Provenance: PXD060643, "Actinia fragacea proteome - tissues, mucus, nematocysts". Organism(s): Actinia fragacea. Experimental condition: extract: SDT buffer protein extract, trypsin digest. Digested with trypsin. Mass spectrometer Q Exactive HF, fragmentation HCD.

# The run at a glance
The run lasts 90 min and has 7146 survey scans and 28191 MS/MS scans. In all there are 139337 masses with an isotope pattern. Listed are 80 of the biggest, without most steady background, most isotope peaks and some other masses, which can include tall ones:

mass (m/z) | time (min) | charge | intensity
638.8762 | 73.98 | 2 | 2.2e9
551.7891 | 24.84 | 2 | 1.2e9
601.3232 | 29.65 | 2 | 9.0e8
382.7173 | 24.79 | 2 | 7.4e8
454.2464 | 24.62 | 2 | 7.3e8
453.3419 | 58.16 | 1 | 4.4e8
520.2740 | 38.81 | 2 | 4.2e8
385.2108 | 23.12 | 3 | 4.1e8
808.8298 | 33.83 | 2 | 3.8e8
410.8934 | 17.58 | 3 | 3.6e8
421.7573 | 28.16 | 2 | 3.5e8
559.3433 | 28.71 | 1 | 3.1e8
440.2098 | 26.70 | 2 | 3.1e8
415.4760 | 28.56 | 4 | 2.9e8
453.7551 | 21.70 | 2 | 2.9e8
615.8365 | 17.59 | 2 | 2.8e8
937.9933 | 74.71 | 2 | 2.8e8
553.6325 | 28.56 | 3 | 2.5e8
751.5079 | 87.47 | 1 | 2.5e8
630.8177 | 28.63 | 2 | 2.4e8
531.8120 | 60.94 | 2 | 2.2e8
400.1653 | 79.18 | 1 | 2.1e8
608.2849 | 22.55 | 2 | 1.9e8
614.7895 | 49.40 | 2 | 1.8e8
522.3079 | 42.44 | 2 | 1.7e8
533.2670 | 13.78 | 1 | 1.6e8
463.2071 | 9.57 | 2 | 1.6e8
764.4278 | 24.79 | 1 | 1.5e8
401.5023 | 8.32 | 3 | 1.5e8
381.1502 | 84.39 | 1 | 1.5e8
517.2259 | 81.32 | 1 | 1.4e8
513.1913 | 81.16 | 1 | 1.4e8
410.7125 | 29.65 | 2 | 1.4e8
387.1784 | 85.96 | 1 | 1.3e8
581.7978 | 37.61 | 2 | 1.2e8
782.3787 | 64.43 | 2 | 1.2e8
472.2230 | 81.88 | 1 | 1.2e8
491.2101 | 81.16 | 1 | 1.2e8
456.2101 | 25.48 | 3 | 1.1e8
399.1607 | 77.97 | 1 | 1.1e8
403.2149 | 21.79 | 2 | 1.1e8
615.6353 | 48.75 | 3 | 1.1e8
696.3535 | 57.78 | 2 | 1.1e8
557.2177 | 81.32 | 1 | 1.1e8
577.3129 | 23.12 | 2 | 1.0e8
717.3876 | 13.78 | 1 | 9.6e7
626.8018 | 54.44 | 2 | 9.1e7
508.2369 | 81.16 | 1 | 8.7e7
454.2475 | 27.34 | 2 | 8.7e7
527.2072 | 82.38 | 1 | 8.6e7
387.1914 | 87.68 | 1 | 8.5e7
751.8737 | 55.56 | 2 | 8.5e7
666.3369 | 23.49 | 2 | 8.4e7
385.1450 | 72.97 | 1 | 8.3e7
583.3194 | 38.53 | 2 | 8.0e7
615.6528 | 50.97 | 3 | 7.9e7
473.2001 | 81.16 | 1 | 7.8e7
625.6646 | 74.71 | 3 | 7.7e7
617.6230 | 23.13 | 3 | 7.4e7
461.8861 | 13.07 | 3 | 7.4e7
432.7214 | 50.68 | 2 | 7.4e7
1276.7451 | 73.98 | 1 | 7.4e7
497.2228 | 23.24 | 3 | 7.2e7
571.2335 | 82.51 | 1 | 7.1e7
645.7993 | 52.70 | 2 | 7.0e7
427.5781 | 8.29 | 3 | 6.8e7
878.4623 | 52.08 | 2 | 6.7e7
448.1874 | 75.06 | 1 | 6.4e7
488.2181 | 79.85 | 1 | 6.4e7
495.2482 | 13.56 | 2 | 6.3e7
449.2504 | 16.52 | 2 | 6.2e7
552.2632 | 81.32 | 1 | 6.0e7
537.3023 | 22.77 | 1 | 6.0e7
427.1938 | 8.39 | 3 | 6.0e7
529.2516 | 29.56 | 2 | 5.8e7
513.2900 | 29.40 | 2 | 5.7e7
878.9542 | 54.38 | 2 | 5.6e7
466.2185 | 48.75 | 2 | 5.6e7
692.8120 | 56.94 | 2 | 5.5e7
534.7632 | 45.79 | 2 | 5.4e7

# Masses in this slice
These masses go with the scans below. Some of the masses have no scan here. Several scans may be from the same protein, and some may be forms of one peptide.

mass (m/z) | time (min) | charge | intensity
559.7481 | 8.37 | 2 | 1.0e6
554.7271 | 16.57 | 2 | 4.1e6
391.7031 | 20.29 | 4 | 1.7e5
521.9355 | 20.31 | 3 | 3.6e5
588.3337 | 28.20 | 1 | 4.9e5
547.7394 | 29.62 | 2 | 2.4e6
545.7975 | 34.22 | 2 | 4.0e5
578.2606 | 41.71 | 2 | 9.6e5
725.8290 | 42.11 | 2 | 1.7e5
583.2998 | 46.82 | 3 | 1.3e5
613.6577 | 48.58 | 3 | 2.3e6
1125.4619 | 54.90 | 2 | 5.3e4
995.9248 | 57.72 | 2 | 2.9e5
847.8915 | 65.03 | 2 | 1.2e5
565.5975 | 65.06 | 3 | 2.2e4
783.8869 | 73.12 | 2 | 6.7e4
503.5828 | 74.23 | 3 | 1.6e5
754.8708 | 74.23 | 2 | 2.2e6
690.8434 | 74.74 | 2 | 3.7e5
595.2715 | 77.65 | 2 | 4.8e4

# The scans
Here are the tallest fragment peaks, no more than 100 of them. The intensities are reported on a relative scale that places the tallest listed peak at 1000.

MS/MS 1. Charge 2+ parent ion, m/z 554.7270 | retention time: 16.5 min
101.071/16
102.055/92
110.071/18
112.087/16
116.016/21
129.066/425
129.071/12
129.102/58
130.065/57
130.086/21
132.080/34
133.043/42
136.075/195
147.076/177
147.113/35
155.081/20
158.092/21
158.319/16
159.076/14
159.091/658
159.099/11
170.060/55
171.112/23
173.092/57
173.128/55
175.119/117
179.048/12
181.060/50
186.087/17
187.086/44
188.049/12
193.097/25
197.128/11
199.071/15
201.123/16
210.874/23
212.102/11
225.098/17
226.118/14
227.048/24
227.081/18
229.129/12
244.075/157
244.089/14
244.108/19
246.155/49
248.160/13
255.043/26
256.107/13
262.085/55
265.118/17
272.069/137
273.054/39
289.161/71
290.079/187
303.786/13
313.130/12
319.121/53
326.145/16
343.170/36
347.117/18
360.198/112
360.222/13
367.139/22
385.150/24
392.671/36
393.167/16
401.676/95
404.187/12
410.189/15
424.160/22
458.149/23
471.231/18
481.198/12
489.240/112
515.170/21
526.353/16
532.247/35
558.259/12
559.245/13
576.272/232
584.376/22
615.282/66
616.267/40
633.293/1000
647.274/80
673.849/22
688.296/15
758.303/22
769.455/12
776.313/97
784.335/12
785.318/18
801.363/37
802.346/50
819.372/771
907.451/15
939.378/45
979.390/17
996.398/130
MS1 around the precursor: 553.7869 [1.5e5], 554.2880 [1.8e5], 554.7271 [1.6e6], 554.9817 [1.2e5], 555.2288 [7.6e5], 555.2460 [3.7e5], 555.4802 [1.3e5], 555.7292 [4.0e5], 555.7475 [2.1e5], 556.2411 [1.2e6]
Match: EC[+57.0215]WGSENAR
Reliability: secure, 99%
Next best: none
Source protein: Hemicentin-1-like (LOC116297261, A0A6P8I0R0, Actinia tenebrosa)
Peak assignments:
a1: 102.055
immonium R-NH3: 112.087
immonium C(cam): 133.043
y1-NH3: 158.092
immonium W: 159.091
y1: 175.119
int NA: 186.087
y2-NH3: 229.129
int WG: 244.108
y2: 246.155
a2: 262.085
b2-H2O: 272.069
b2: 290.079
int C[+57.0215]W-CO: 319.121
y3-NH3: 343.170
int C[+57.0215]W: 347.117
y3: 360.198
y7-NH3 2+: 401.676
y7 2+: 410.189
b3-H2O: 458.149
y4-H2O: 471.231
y8-H2O 2+: 481.198
y4: 489.240
b4-H2O: 515.170
y5-H2O: 558.259
y5-NH3: 559.245
y5: 576.272
y6-H2O: 615.282
y6-NH3: 616.267
y6: 633.293
y7-H2O: 801.363
y7-NH3: 802.346
y7: 819.372

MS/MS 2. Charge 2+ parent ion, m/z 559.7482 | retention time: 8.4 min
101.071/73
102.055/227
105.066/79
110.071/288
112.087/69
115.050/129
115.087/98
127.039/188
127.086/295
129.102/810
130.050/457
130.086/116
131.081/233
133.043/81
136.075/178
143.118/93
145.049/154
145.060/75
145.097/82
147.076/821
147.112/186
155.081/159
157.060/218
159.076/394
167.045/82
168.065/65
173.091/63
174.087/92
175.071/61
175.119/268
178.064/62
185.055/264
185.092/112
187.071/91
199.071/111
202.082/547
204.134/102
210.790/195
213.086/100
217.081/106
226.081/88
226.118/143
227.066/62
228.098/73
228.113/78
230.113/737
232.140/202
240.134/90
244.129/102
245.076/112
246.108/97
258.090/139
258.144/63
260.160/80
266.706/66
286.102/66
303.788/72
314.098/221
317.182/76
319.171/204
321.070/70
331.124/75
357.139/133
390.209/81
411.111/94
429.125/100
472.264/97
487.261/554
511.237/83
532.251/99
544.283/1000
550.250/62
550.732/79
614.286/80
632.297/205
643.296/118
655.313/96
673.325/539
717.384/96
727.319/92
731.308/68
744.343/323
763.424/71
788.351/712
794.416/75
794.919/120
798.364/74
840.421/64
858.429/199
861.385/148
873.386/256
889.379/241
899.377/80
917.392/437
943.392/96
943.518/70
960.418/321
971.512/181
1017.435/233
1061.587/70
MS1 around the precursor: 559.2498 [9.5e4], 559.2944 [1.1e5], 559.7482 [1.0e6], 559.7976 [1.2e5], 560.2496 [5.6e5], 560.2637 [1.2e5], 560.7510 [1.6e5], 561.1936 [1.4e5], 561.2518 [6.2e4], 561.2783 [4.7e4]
Match: TGSETRPC[+57.0215]PN
Reliability: secure, 99%
Next best: none
Source protein: Hemicentin-1-like (LOC116297261, A0A6P8I0R0, Actinia tenebrosa)
Peak assignments:
immonium E: 102.055
immonium R-NH3: 112.087
y1-H2O: 115.050
a2: 131.081
immonium C(cam): 133.043
b2: 159.076
y2-NH3: 213.086
b3-H2O: 228.098
y2: 230.113
b3: 246.108
b4-H2O: 357.139
b6-H2O: 614.286
b6: 632.297
y5: 643.296
y6-NH3: 727.319
y6: 744.343
a8: 861.385
y7: 873.386
b8: 889.379
y8-NH3: 943.392
y8: 960.418
y9: 1017.435

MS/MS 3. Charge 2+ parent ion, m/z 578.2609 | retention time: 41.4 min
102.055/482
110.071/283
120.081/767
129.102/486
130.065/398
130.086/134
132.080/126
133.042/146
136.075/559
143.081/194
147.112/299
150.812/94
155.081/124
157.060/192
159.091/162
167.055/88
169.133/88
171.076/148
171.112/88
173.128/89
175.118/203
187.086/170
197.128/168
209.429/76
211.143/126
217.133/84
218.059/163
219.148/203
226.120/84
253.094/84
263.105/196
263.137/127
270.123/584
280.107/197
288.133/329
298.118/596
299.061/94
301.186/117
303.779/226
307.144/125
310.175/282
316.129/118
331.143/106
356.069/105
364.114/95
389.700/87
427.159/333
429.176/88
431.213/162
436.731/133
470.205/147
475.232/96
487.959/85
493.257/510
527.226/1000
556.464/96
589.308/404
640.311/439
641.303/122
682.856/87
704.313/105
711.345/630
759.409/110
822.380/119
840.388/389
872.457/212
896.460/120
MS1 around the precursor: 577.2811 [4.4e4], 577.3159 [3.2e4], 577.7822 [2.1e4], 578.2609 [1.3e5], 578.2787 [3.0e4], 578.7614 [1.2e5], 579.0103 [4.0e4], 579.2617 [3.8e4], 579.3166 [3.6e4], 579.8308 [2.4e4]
Match: EWEALGC[+57.0215]YK
Reliability: secure, 99%
Next best: none
Source protein: Hemicentin-1-like (LOC116297261, A0A6P8I0R0, Actinia tenebrosa)
Peak assignments:
a1: 102.055
y1-H2O: 129.102
y1-NH3: 130.086
immonium C(cam): 133.042
immonium Y: 136.075
y1: 147.112
immonium W: 159.091
a2: 288.133
b2-H2O: 298.118
y2: 310.175
b2: 316.129
int LGC[+57.0215]: 331.143
b3-H2O: 427.159
y3: 470.205
y4: 527.226
y5: 640.311
y6: 711.345
y7-H2O: 822.380
y7: 840.388

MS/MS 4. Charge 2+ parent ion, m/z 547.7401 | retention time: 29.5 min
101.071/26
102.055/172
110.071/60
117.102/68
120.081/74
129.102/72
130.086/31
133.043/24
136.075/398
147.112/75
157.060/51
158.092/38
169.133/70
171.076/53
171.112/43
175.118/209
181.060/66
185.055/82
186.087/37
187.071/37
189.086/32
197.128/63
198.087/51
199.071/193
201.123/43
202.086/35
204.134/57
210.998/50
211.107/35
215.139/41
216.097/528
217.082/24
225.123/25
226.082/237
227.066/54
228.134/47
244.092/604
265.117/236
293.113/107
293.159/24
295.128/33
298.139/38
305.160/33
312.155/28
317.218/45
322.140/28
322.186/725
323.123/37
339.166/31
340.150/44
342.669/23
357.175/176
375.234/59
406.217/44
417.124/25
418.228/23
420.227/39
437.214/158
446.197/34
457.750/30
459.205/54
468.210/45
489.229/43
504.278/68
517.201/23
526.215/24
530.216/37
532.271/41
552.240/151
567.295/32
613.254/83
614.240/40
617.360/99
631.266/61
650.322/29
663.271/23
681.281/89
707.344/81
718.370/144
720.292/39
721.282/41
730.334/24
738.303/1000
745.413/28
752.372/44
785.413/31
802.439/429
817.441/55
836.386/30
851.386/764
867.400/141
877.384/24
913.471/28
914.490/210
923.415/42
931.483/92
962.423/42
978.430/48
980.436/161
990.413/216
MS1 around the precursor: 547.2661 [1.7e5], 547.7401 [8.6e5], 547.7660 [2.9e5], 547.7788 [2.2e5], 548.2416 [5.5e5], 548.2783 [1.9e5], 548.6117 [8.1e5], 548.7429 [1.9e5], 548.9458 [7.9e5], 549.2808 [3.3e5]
Match: NELGEDDFR
Reliability: secure, 99%
Next best: none
Source protein: Hemicentin-1-like (LOC116297261, A0A6P8I0R0, Actinia tenebrosa)
Peak assignments:
immonium E: 102.055
immonium F: 120.081
y1-NH3: 158.092
int LG: 171.112
y1: 175.118
int GE: 187.071
a2: 216.097
b2-H2O: 226.082
b2-NH3: 227.066
b2: 244.092
y2-NH3: 305.160
y2: 322.186
b3-H2O: 339.166
b3-NH3: 340.150
b3: 357.175
int GEDD: 417.124
y3: 437.214
b5-NH3: 526.215
y4: 552.240
y5-H2O: 663.271
y5: 681.281
y6-H2O: 720.292
y6-NH3: 721.282
y6: 738.303
y7: 851.386
y8-H2O: 962.423
y8: 980.436

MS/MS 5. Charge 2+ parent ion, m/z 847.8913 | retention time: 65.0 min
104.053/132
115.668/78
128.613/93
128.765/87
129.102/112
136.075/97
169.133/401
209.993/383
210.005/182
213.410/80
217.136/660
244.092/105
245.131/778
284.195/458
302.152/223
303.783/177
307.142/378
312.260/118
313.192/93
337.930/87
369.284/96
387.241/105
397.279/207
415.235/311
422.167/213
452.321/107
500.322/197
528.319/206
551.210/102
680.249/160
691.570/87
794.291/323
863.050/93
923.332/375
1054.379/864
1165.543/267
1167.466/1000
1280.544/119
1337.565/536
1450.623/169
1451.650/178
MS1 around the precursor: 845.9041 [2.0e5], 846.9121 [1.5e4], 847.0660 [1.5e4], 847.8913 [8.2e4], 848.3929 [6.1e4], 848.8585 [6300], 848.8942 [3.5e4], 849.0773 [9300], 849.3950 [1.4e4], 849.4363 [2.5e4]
Match: LMLGILMENEEDC[+57.0215]K
Reliability: secure, 99%
Next best: none
Source protein: Hemicentin-1-like (LOC116297261, A0A6P8I0R0, Actinia tenebrosa)
Peak assignments:
immonium M: 104.053
y1-H2O: 129.102
a2: 217.136
int EN: 244.092
b2: 245.131
int LGI: 284.195
int MLG: 302.152
y2: 307.142
a4: 387.241
int LGIL: 397.279
b4: 415.235
y3: 422.167
a5: 500.322
b5: 528.319
y4: 551.210
y5: 680.249
y6: 794.291
y7: 923.332
y8: 1054.379
y9: 1167.466
y10: 1280.544
y11: 1337.565

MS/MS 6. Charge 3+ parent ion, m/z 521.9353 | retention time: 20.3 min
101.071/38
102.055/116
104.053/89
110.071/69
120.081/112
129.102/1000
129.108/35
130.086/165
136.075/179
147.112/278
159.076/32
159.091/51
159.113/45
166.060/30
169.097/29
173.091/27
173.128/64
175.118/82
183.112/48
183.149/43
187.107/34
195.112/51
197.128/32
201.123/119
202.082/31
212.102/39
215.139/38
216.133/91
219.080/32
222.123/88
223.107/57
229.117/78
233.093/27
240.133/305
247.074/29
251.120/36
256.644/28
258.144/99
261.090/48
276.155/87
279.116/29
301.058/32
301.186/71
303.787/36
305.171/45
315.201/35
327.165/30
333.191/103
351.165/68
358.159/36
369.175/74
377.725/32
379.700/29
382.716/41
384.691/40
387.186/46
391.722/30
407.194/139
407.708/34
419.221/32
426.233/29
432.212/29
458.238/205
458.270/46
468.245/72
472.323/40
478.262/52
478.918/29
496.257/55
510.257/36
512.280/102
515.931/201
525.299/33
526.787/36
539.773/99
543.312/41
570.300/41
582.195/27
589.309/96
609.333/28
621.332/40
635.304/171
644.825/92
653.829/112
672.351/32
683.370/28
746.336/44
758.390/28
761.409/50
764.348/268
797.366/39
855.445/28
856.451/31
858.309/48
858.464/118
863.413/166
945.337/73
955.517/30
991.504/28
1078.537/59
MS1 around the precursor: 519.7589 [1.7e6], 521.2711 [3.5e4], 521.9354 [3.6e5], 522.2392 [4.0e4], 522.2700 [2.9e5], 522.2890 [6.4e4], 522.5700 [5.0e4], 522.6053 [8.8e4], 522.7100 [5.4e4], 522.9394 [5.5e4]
Match: EKEVSKVEIDMEK
Reliability: secure, 99%
Next best: none
Source protein: Copper transport protein ATOX1 (LOC116308773, A0A6P8J5W7, Actinia tenebrosa)
Peak assignments:
a1: 102.055
immonium M: 104.053
y1-H2O: 129.102
y1-NH3: 130.086
y1: 147.112
b2-H2O: 240.133
b2: 258.144
y2: 276.155
int VSK: 315.201
int EID: 358.159
b3-H2O: 369.175
b3: 387.186
b7-H2O 2+: 391.722
y3: 407.194
y7 2+: 432.212
b4-H2O: 468.245
y12 3+: 478.918
y8 2+: 496.257
p-H2O 3+: 515.931
y9 2+: 539.773
b10-H2O 2+: 570.300
y10 2+: 589.309
y5: 635.304
b11 2+: 644.825
y11 2+: 653.829
b6-H2O: 683.370
y6-H2O: 746.336
y6: 764.348
y7: 863.413
y8: 991.504
y9: 1078.537

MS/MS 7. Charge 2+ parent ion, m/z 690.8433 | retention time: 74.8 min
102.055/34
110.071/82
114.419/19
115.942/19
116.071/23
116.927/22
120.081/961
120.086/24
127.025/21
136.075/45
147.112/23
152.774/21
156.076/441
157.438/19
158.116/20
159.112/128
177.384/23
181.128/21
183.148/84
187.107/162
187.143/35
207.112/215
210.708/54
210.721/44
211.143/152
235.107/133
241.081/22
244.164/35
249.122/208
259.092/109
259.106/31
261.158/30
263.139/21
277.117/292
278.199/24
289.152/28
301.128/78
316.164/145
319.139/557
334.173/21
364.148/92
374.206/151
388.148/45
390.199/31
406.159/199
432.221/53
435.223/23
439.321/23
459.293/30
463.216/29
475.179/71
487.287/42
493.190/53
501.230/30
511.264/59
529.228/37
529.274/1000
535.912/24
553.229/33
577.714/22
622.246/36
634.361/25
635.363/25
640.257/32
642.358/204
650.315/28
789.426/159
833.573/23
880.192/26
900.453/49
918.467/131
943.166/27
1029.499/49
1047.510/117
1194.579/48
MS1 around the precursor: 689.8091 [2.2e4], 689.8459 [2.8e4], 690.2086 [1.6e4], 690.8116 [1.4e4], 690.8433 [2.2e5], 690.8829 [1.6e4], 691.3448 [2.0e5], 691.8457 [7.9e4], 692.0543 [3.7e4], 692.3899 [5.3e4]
Match: VSFEEFLPIYH
Reliability: secure, 99%
Next best: none
Source protein: Myosin-2 essential light chain-like (LOC116297489, A0A6P8I212, Actinia tenebrosa)
Peak assignments:
immonium E: 102.055
immonium H: 110.071
immonium F: 120.081
immonium Y: 136.075
y1: 156.076
a2: 159.112
int LP-CO: 183.148
b2: 187.107
int SF-CO: 207.112
int LP: 211.143
int SF: 235.107
int EE-H2O: 241.081
int FE-CO: 249.122
int EE: 259.092
int FE-H2O: 259.106
int FL: 261.158
int FE: 277.117
y2-H2O: 301.128
b3-H2O: 316.164
y2: 319.139
b3: 334.173
int SFE: 364.148
int PIY: 374.206
int FEE-H2O: 388.148
int EFL: 390.199
int FEE: 406.159
y3: 432.221
a4: 435.223
b4: 463.216
int LPIY: 487.287
int SFEE: 493.190
y4-H2O: 511.264
y4: 529.274
int FEEF: 553.229
y5: 642.358
y6: 789.426
y7-H2O: 900.453
y7: 918.467
y8-H2O: 1029.499
y8: 1047.510
y9: 1194.579

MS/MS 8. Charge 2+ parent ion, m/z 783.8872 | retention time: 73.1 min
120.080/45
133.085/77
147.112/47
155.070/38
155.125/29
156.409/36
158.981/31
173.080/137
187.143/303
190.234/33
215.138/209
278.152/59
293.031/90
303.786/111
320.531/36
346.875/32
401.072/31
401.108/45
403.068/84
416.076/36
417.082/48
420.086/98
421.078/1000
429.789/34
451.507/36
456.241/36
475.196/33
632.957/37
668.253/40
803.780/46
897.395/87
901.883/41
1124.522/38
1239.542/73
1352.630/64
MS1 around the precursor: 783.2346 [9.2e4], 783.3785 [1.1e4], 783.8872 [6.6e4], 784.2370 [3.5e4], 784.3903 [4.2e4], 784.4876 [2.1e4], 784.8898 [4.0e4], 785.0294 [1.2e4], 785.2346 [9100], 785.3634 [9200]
Match: TLLDNIDEFEVMK
Reliability: secure, 99%
Next best: none
Source protein: Uncharacterized protein LOC116293578 (LOC116293578, A0A6P8HWC7, Actinia tenebrosa)
Peak assignments:
immonium F: 120.080
y1: 147.112
a2: 187.143
b2: 215.138
y2: 278.152
int LLDN: 456.241
y7: 897.395
y9: 1124.522
y10: 1239.542
y11: 1352.630

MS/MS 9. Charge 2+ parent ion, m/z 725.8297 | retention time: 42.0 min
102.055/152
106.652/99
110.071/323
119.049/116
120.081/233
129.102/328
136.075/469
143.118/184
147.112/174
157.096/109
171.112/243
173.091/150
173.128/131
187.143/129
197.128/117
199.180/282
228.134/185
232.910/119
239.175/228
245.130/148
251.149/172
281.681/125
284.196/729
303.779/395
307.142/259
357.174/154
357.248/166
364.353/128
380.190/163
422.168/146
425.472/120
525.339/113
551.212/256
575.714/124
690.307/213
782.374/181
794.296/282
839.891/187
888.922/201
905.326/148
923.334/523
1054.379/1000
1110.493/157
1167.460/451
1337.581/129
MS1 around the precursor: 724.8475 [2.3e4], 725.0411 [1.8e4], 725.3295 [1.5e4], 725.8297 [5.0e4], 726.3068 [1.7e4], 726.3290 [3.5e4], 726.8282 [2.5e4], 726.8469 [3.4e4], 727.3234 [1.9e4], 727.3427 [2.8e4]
Compared with scan 5, this peptide measures about 244.12 Da lighter. The peaks in common include scan 5's y2, y3, y4, y6, y7, y8 and y9. Moved by the same mass: scan 5's b4 to 171.112 (b2 here), b5 to 284.196 (b3 here).
Match: LGILMENEEDC[+57.0215]K
Reliability: secure, 99%
Next best: none
Source protein: Hemicentin-1-like (LOC116297261, A0A6P8I0R0, Actinia tenebrosa)
Peak assignments:
immonium E: 102.055
y1-H2O: 129.102
a2: 143.118
y1: 147.112
b2: 171.112
int LM: 245.130
b3: 284.196
y2: 307.142
y3: 422.168
y4: 551.212
y6: 794.296
y7-H2O: 905.326
y7: 923.334
y8: 1054.379
y9: 1167.460

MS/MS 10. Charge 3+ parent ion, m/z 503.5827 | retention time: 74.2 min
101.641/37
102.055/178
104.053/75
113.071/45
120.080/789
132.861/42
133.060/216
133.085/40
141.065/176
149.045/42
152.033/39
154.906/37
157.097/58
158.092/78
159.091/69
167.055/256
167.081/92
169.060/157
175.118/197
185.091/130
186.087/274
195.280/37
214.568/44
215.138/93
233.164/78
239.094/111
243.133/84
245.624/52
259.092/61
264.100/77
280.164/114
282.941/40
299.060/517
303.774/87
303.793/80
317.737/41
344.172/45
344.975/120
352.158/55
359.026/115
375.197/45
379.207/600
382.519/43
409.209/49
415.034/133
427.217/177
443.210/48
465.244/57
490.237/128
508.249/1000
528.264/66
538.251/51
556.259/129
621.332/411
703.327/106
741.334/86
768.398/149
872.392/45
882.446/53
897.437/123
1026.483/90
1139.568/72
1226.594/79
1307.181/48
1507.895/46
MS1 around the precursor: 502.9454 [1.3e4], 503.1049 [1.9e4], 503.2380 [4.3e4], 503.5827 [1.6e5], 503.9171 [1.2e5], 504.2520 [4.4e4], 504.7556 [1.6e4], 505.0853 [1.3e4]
Match: ANPSLEEFIEGFR
Reliability: secure, 99%
Next best: none
Source protein: Myosin-2 essential light chain-like (LOC116297489, A0A6P8I212, Actinia tenebrosa)
Peak assignments:
immonium E: 102.055
immonium F: 120.080
int PS-CO: 157.097
a2: 158.092
int PS-H2O: 167.081
b2-NH3: 169.060
y1: 175.118
int PS: 185.091
b2: 186.087
int LE-CO: 215.138
int LE: 243.133
y4-H2O 2+: 245.624
int EE: 259.092
b4-H2O: 352.158
y3: 379.207
int PSLE: 427.217
b5-H2O: 465.244
y4-H2O: 490.237
y4: 508.249
int PSLEE: 556.259
y5: 621.332
int PSLEEF: 703.327
b7: 741.334
y6: 768.398
y7: 897.437
y8: 1026.483
y9: 1139.568
y10: 1226.594

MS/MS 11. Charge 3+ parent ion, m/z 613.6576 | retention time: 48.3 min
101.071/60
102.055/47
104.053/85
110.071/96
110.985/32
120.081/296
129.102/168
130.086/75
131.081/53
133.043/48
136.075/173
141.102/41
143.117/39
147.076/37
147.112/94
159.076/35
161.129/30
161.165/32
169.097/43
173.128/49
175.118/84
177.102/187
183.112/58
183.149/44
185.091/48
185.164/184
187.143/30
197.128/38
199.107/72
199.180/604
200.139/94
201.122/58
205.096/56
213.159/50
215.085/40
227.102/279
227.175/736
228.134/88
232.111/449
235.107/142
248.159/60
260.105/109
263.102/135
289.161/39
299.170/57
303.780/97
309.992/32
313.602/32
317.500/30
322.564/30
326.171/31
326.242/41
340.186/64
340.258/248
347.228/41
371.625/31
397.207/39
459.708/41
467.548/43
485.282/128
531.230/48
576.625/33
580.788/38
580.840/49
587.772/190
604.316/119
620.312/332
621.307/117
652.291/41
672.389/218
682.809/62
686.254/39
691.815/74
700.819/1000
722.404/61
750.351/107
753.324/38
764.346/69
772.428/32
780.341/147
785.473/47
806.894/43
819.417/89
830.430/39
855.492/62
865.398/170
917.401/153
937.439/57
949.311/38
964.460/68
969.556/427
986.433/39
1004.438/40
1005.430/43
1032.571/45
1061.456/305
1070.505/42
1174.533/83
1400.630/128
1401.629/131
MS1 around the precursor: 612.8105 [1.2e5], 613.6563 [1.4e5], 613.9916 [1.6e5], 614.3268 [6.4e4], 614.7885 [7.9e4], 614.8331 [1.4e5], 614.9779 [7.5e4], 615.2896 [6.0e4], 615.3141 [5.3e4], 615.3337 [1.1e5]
Match: ILLVPEIGAH[+15.9949]C[+57.0215]PAYNR
Reliability: outside chance, 25%
Next best: another sequence or form (favoured, 75%)
Source protein: Hemicentin-1-like (LOC116297261, A0A6P8I0R0, Actinia tenebrosa), if the peptide is right
Peak assignments:
immonium E: 102.055
immonium H: 110.071
immonium C(cam): 133.043
immonium Y: 136.075
int PA-CO: 141.102
int PA: 169.097
y1: 175.118
int LV-CO: 185.164
int VP: 197.128
int PE-CO: 199.107
a2: 199.180
int LV: 213.159
int PE: 227.102
b2: 227.175
int AY: 235.107
y2: 289.161
int VPE: 326.171
int LLV: 326.242
int PEI: 340.186
b3: 340.258
int PEIG: 397.207
y9 2+: 531.230
y10 2+: 587.772
y5: 620.312
y11 2+: 652.291
y12-H2O 2+: 691.815
y12 2+: 700.819
y13 2+: 750.351
y6: 780.341
y14 2+: 806.894
y8: 1004.438
y9: 1061.456
y10: 1174.533
y12: 1400.630
y12 iso1: 1401.629

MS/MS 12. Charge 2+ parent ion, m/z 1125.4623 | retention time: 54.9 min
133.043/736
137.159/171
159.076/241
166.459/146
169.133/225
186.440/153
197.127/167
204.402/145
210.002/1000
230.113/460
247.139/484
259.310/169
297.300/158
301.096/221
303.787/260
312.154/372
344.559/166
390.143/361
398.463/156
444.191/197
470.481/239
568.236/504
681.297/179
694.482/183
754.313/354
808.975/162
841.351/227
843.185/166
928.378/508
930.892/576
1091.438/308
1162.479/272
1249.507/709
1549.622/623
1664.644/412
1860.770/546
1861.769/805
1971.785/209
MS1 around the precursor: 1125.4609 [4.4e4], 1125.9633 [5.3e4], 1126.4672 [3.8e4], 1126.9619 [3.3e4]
Match: SAAC[+57.0215]PVDGGWSAYSSWSSC[+57.0215]SK
Reliability: secure, 99%
Next best: none
Source protein: Hemicentin-1-like (LOC116297261, A0A6P8I0R0, Actinia tenebrosa)
Peak assignments:
immonium C(cam): 133.043
b2: 159.076
int PV-CO: 169.133
int PV: 197.127
b3: 230.113
int PVD: 312.154
b4: 390.143
y5: 568.236
y6: 754.313
y7: 841.351
y8: 928.378
y17 2+: 930.892
y9: 1091.438
y10: 1162.479
y11: 1249.507
y14: 1549.622
y15: 1664.644
y17: 1860.770
y17 iso1: 1861.769

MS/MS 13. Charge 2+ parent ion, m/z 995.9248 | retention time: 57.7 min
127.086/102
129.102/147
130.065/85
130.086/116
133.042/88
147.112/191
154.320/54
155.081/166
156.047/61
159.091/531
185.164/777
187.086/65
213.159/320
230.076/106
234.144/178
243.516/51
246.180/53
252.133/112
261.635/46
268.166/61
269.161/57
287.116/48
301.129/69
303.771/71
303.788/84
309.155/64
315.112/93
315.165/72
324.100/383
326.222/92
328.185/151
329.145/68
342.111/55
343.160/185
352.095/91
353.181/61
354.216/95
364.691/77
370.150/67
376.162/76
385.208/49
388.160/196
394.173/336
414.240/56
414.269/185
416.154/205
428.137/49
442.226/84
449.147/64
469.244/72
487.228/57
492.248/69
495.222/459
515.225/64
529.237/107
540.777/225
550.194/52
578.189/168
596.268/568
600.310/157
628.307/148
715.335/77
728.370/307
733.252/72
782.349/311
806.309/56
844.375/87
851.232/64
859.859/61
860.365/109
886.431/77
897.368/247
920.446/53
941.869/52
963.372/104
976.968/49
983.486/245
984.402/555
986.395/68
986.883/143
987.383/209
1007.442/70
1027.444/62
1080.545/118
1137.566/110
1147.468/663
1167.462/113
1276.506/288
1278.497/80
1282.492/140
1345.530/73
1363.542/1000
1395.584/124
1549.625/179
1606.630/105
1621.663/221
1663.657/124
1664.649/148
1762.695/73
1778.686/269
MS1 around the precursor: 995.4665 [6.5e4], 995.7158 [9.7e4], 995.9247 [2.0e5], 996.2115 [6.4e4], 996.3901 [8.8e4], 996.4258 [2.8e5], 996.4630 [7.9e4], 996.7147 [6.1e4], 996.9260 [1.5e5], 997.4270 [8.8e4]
Match: IVDGGWSEYSDWTTC[+57.0215]SK
Reliability: secure, 99%
Next best: none
Source protein: Hemicentin-1-like (LOC116297261, A0A6P8I0R0, Actinia tenebrosa)
Peak assignments:
y1-H2O: 129.102
y1-NH3: 130.086
immonium C(cam): 133.042
y1: 147.112
immonium W: 159.091
a2: 185.164
b2: 213.159
int DGG: 230.076
y2: 234.144
int GGW: 301.129
b3: 328.185
int VDGG: 329.145
y3-H2O: 376.162
b4: 385.208
int GGWS: 388.160
y3: 394.173
int DGGW: 416.154
b5: 442.226
y4: 495.222
y5: 596.268
a6: 600.310
b6: 628.307
b7: 715.335
y6: 782.349
b8: 844.375
y7: 897.368
y8: 984.402
b9: 1007.442
y9: 1147.468
y10: 1276.506
y11-H2O: 1345.530
y11: 1363.542
b12: 1395.584
y12: 1549.625
y13: 1606.630
y14: 1663.657
y14 iso1: 1664.649
y15: 1778.686

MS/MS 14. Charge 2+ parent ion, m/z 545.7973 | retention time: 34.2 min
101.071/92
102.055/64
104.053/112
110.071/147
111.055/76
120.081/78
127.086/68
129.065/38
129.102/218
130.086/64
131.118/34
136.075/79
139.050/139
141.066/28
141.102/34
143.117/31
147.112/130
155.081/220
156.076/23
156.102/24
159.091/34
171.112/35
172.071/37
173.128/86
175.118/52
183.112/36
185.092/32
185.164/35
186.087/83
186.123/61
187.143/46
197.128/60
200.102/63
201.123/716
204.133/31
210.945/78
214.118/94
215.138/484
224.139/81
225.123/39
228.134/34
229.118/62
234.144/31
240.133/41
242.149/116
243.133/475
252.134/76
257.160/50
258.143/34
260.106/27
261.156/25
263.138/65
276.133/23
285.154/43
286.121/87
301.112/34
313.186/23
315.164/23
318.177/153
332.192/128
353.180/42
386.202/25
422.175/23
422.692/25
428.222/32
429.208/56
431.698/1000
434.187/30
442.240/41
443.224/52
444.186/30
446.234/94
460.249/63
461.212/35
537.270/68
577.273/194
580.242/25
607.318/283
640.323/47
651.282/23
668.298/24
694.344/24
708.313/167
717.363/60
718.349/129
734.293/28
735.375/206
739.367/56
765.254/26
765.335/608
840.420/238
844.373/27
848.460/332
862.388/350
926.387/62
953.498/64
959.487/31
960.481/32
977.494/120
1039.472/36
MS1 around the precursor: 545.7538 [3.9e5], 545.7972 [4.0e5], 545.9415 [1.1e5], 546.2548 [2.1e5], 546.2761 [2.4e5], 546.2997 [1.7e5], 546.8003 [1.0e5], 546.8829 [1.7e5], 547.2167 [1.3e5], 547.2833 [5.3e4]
Match: LEIQFQGQK
Reliability: secure, 99%
Next best: none
Source protein: Uncharacterized protein LOC116293578 (LOC116293578, A0A6P8HWC7, Actinia tenebrosa)
Peak assignments:
immonium Q: 101.071
immonium E: 102.055
immonium F: 120.081
y1-H2O: 129.102
y1-NH3: 130.086
y1: 147.112
a2: 215.138
b2-H2O: 225.123
b2: 243.133
y2-H2O: 257.160
y2-NH3: 258.143
y3-NH3: 315.164
y3: 332.192
y4-H2O: 442.240
y4-NH3: 443.224
y4: 460.249
int QFQG: 461.212
y5: 607.318
y6-NH3: 718.349
y6: 735.375
y7: 848.460
y8-H2O: 959.487
y8-NH3: 960.481
y8: 977.494

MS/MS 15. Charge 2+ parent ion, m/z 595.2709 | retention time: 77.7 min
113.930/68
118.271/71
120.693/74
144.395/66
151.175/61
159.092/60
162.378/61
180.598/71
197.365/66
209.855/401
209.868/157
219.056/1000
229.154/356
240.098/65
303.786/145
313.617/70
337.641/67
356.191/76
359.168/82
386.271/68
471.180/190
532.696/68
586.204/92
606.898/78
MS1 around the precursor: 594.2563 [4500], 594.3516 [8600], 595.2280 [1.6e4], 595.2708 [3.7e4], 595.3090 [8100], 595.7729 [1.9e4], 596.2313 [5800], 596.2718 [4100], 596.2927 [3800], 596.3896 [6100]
Match: unassigned

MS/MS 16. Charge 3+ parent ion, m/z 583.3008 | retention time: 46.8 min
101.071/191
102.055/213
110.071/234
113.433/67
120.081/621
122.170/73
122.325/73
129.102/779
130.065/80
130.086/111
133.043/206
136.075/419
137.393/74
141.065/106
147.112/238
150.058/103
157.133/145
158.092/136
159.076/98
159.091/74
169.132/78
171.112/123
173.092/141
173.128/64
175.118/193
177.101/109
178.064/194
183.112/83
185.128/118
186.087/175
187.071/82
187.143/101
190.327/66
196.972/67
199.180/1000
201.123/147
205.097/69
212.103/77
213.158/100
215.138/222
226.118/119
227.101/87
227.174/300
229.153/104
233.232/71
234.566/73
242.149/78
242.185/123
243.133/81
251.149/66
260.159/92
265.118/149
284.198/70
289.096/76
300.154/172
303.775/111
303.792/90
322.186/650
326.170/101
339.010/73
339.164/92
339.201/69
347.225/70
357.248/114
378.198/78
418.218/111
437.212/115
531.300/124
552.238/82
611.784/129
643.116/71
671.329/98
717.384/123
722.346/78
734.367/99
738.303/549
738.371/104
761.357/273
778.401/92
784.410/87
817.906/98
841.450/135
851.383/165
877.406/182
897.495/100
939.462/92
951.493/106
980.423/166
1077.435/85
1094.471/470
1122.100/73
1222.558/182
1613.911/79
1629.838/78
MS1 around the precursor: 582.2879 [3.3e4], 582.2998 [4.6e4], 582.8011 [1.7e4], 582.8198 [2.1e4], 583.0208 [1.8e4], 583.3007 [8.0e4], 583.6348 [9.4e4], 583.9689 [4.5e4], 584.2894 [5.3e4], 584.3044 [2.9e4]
Compared with scan 4, the neutral mass is about 653.41 Da heavier. Recurring here: scan 4's y1, y2, y3, y4, y6, y7 and y8. Moved by the same mass: that scan's b2 to 897.495 (b8 here).
Match: IIGEIKNELGEDDFR
Reliability: secure, 99%
Next best: none
Source protein: Hemicentin-1-like (LOC116297261, A0A6P8I0R0, Actinia tenebrosa)
Peak assignments:
immonium E: 102.055
immonium F: 120.081
y1-NH3: 158.092
y1: 175.118
a2: 199.180
b2: 227.174
b3: 284.198
int IGE: 300.154
y2: 322.186
y3: 437.212
y4: 552.238
y10 2+: 611.784
y6: 738.303
y13 2+: 761.357
y14 2+: 817.906
y7: 851.383
b8: 897.495
y8: 980.423
y9-NH3: 1077.435
y9: 1094.471
y10: 1222.558

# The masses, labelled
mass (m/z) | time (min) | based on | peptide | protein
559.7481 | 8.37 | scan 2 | TGSETRPC[+57.0215]PN | Hemicentin-1-like (A0A6P8I0R0)
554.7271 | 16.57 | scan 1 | EC[+57.0215]WGSENAR | Hemicentin-1-like (A0A6P8I0R0)
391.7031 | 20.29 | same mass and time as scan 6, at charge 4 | EKEVSKVEIDMEK | Copper transport protein ATOX1 (A0A6P8J5W7)
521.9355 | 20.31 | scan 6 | EKEVSKVEIDMEK | Copper transport protein ATOX1 (A0A6P8J5W7)
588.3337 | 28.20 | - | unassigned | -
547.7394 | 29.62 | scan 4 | NELGEDDFR | Hemicentin-1-like (A0A6P8I0R0)
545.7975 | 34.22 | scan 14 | LEIQFQGQK | Uncharacterized protein LOC116293578 (A0A6P8HWC7)
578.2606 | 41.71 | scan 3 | EWEALGC[+57.0215]YK | Hemicentin-1-like (A0A6P8I0R0)
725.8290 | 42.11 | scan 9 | LGILMENEEDC[+57.0215]K | Hemicentin-1-like (A0A6P8I0R0)
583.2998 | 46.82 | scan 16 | IIGEIKNELGEDDFR | Hemicentin-1-like (A0A6P8I0R0)
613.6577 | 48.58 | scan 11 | ILLVPEIGAH[+15.9949]C[+57.0215]PAYNR (only a guess) | Hemicentin-1-like (A0A6P8I0R0), if the peptide is right
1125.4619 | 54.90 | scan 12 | SAAC[+57.0215]PVDGGWSAYSSWSSC[+57.0215]SK | Hemicentin-1-like (A0A6P8I0R0)
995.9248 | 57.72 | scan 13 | IVDGGWSEYSDWTTC[+57.0215]SK | Hemicentin-1-like (A0A6P8I0R0)
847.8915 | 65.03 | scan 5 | LMLGILMENEEDC[+57.0215]K | Hemicentin-1-like (A0A6P8I0R0)
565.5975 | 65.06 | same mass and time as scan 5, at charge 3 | LMLGILMENEEDC[+57.0215]K | Hemicentin-1-like (A0A6P8I0R0)
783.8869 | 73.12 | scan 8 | TLLDNIDEFEVMK | Uncharacterized protein LOC116293578 (A0A6P8HWC7)
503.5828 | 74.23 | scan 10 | ANPSLEEFIEGFR | Myosin-2 essential light chain-like (A0A6P8I212)
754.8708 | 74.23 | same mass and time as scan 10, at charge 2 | ANPSLEEFIEGFR | Myosin-2 essential light chain-like (A0A6P8I212)
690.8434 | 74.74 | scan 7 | VSFEEFLPIYH | Myosin-2 essential light chain-like (A0A6P8I212)
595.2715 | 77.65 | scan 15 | unassigned | -

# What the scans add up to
- Scans 1, 2, 3, 4, 5, 9, 12, 13 and 16: 9 peptides of Hemicentin-1-like (LOC116297261, A0A6P8I0R0, Actinia tenebrosa). These scans cover residues 21-29, 78-86, 154-163, 168-184, 278-298, 527-540 and 546-560 of its 1064 residues. Scan 11 may belong here too.
- Scans 7 and 10: 2 peptides of Myosin-2 essential light chain-like (LOC116297489, A0A6P8I212, Actinia tenebrosa). These scans cover residues 60-70 and 77-89 of its 146 residues.
- Scans 8 and 14: 2 peptides of Uncharacterized protein LOC116293578 (LOC116293578, A0A6P8HWC7, Actinia tenebrosa). These scans cover residues 274-286 and 1407-1415 of its 1623 residues.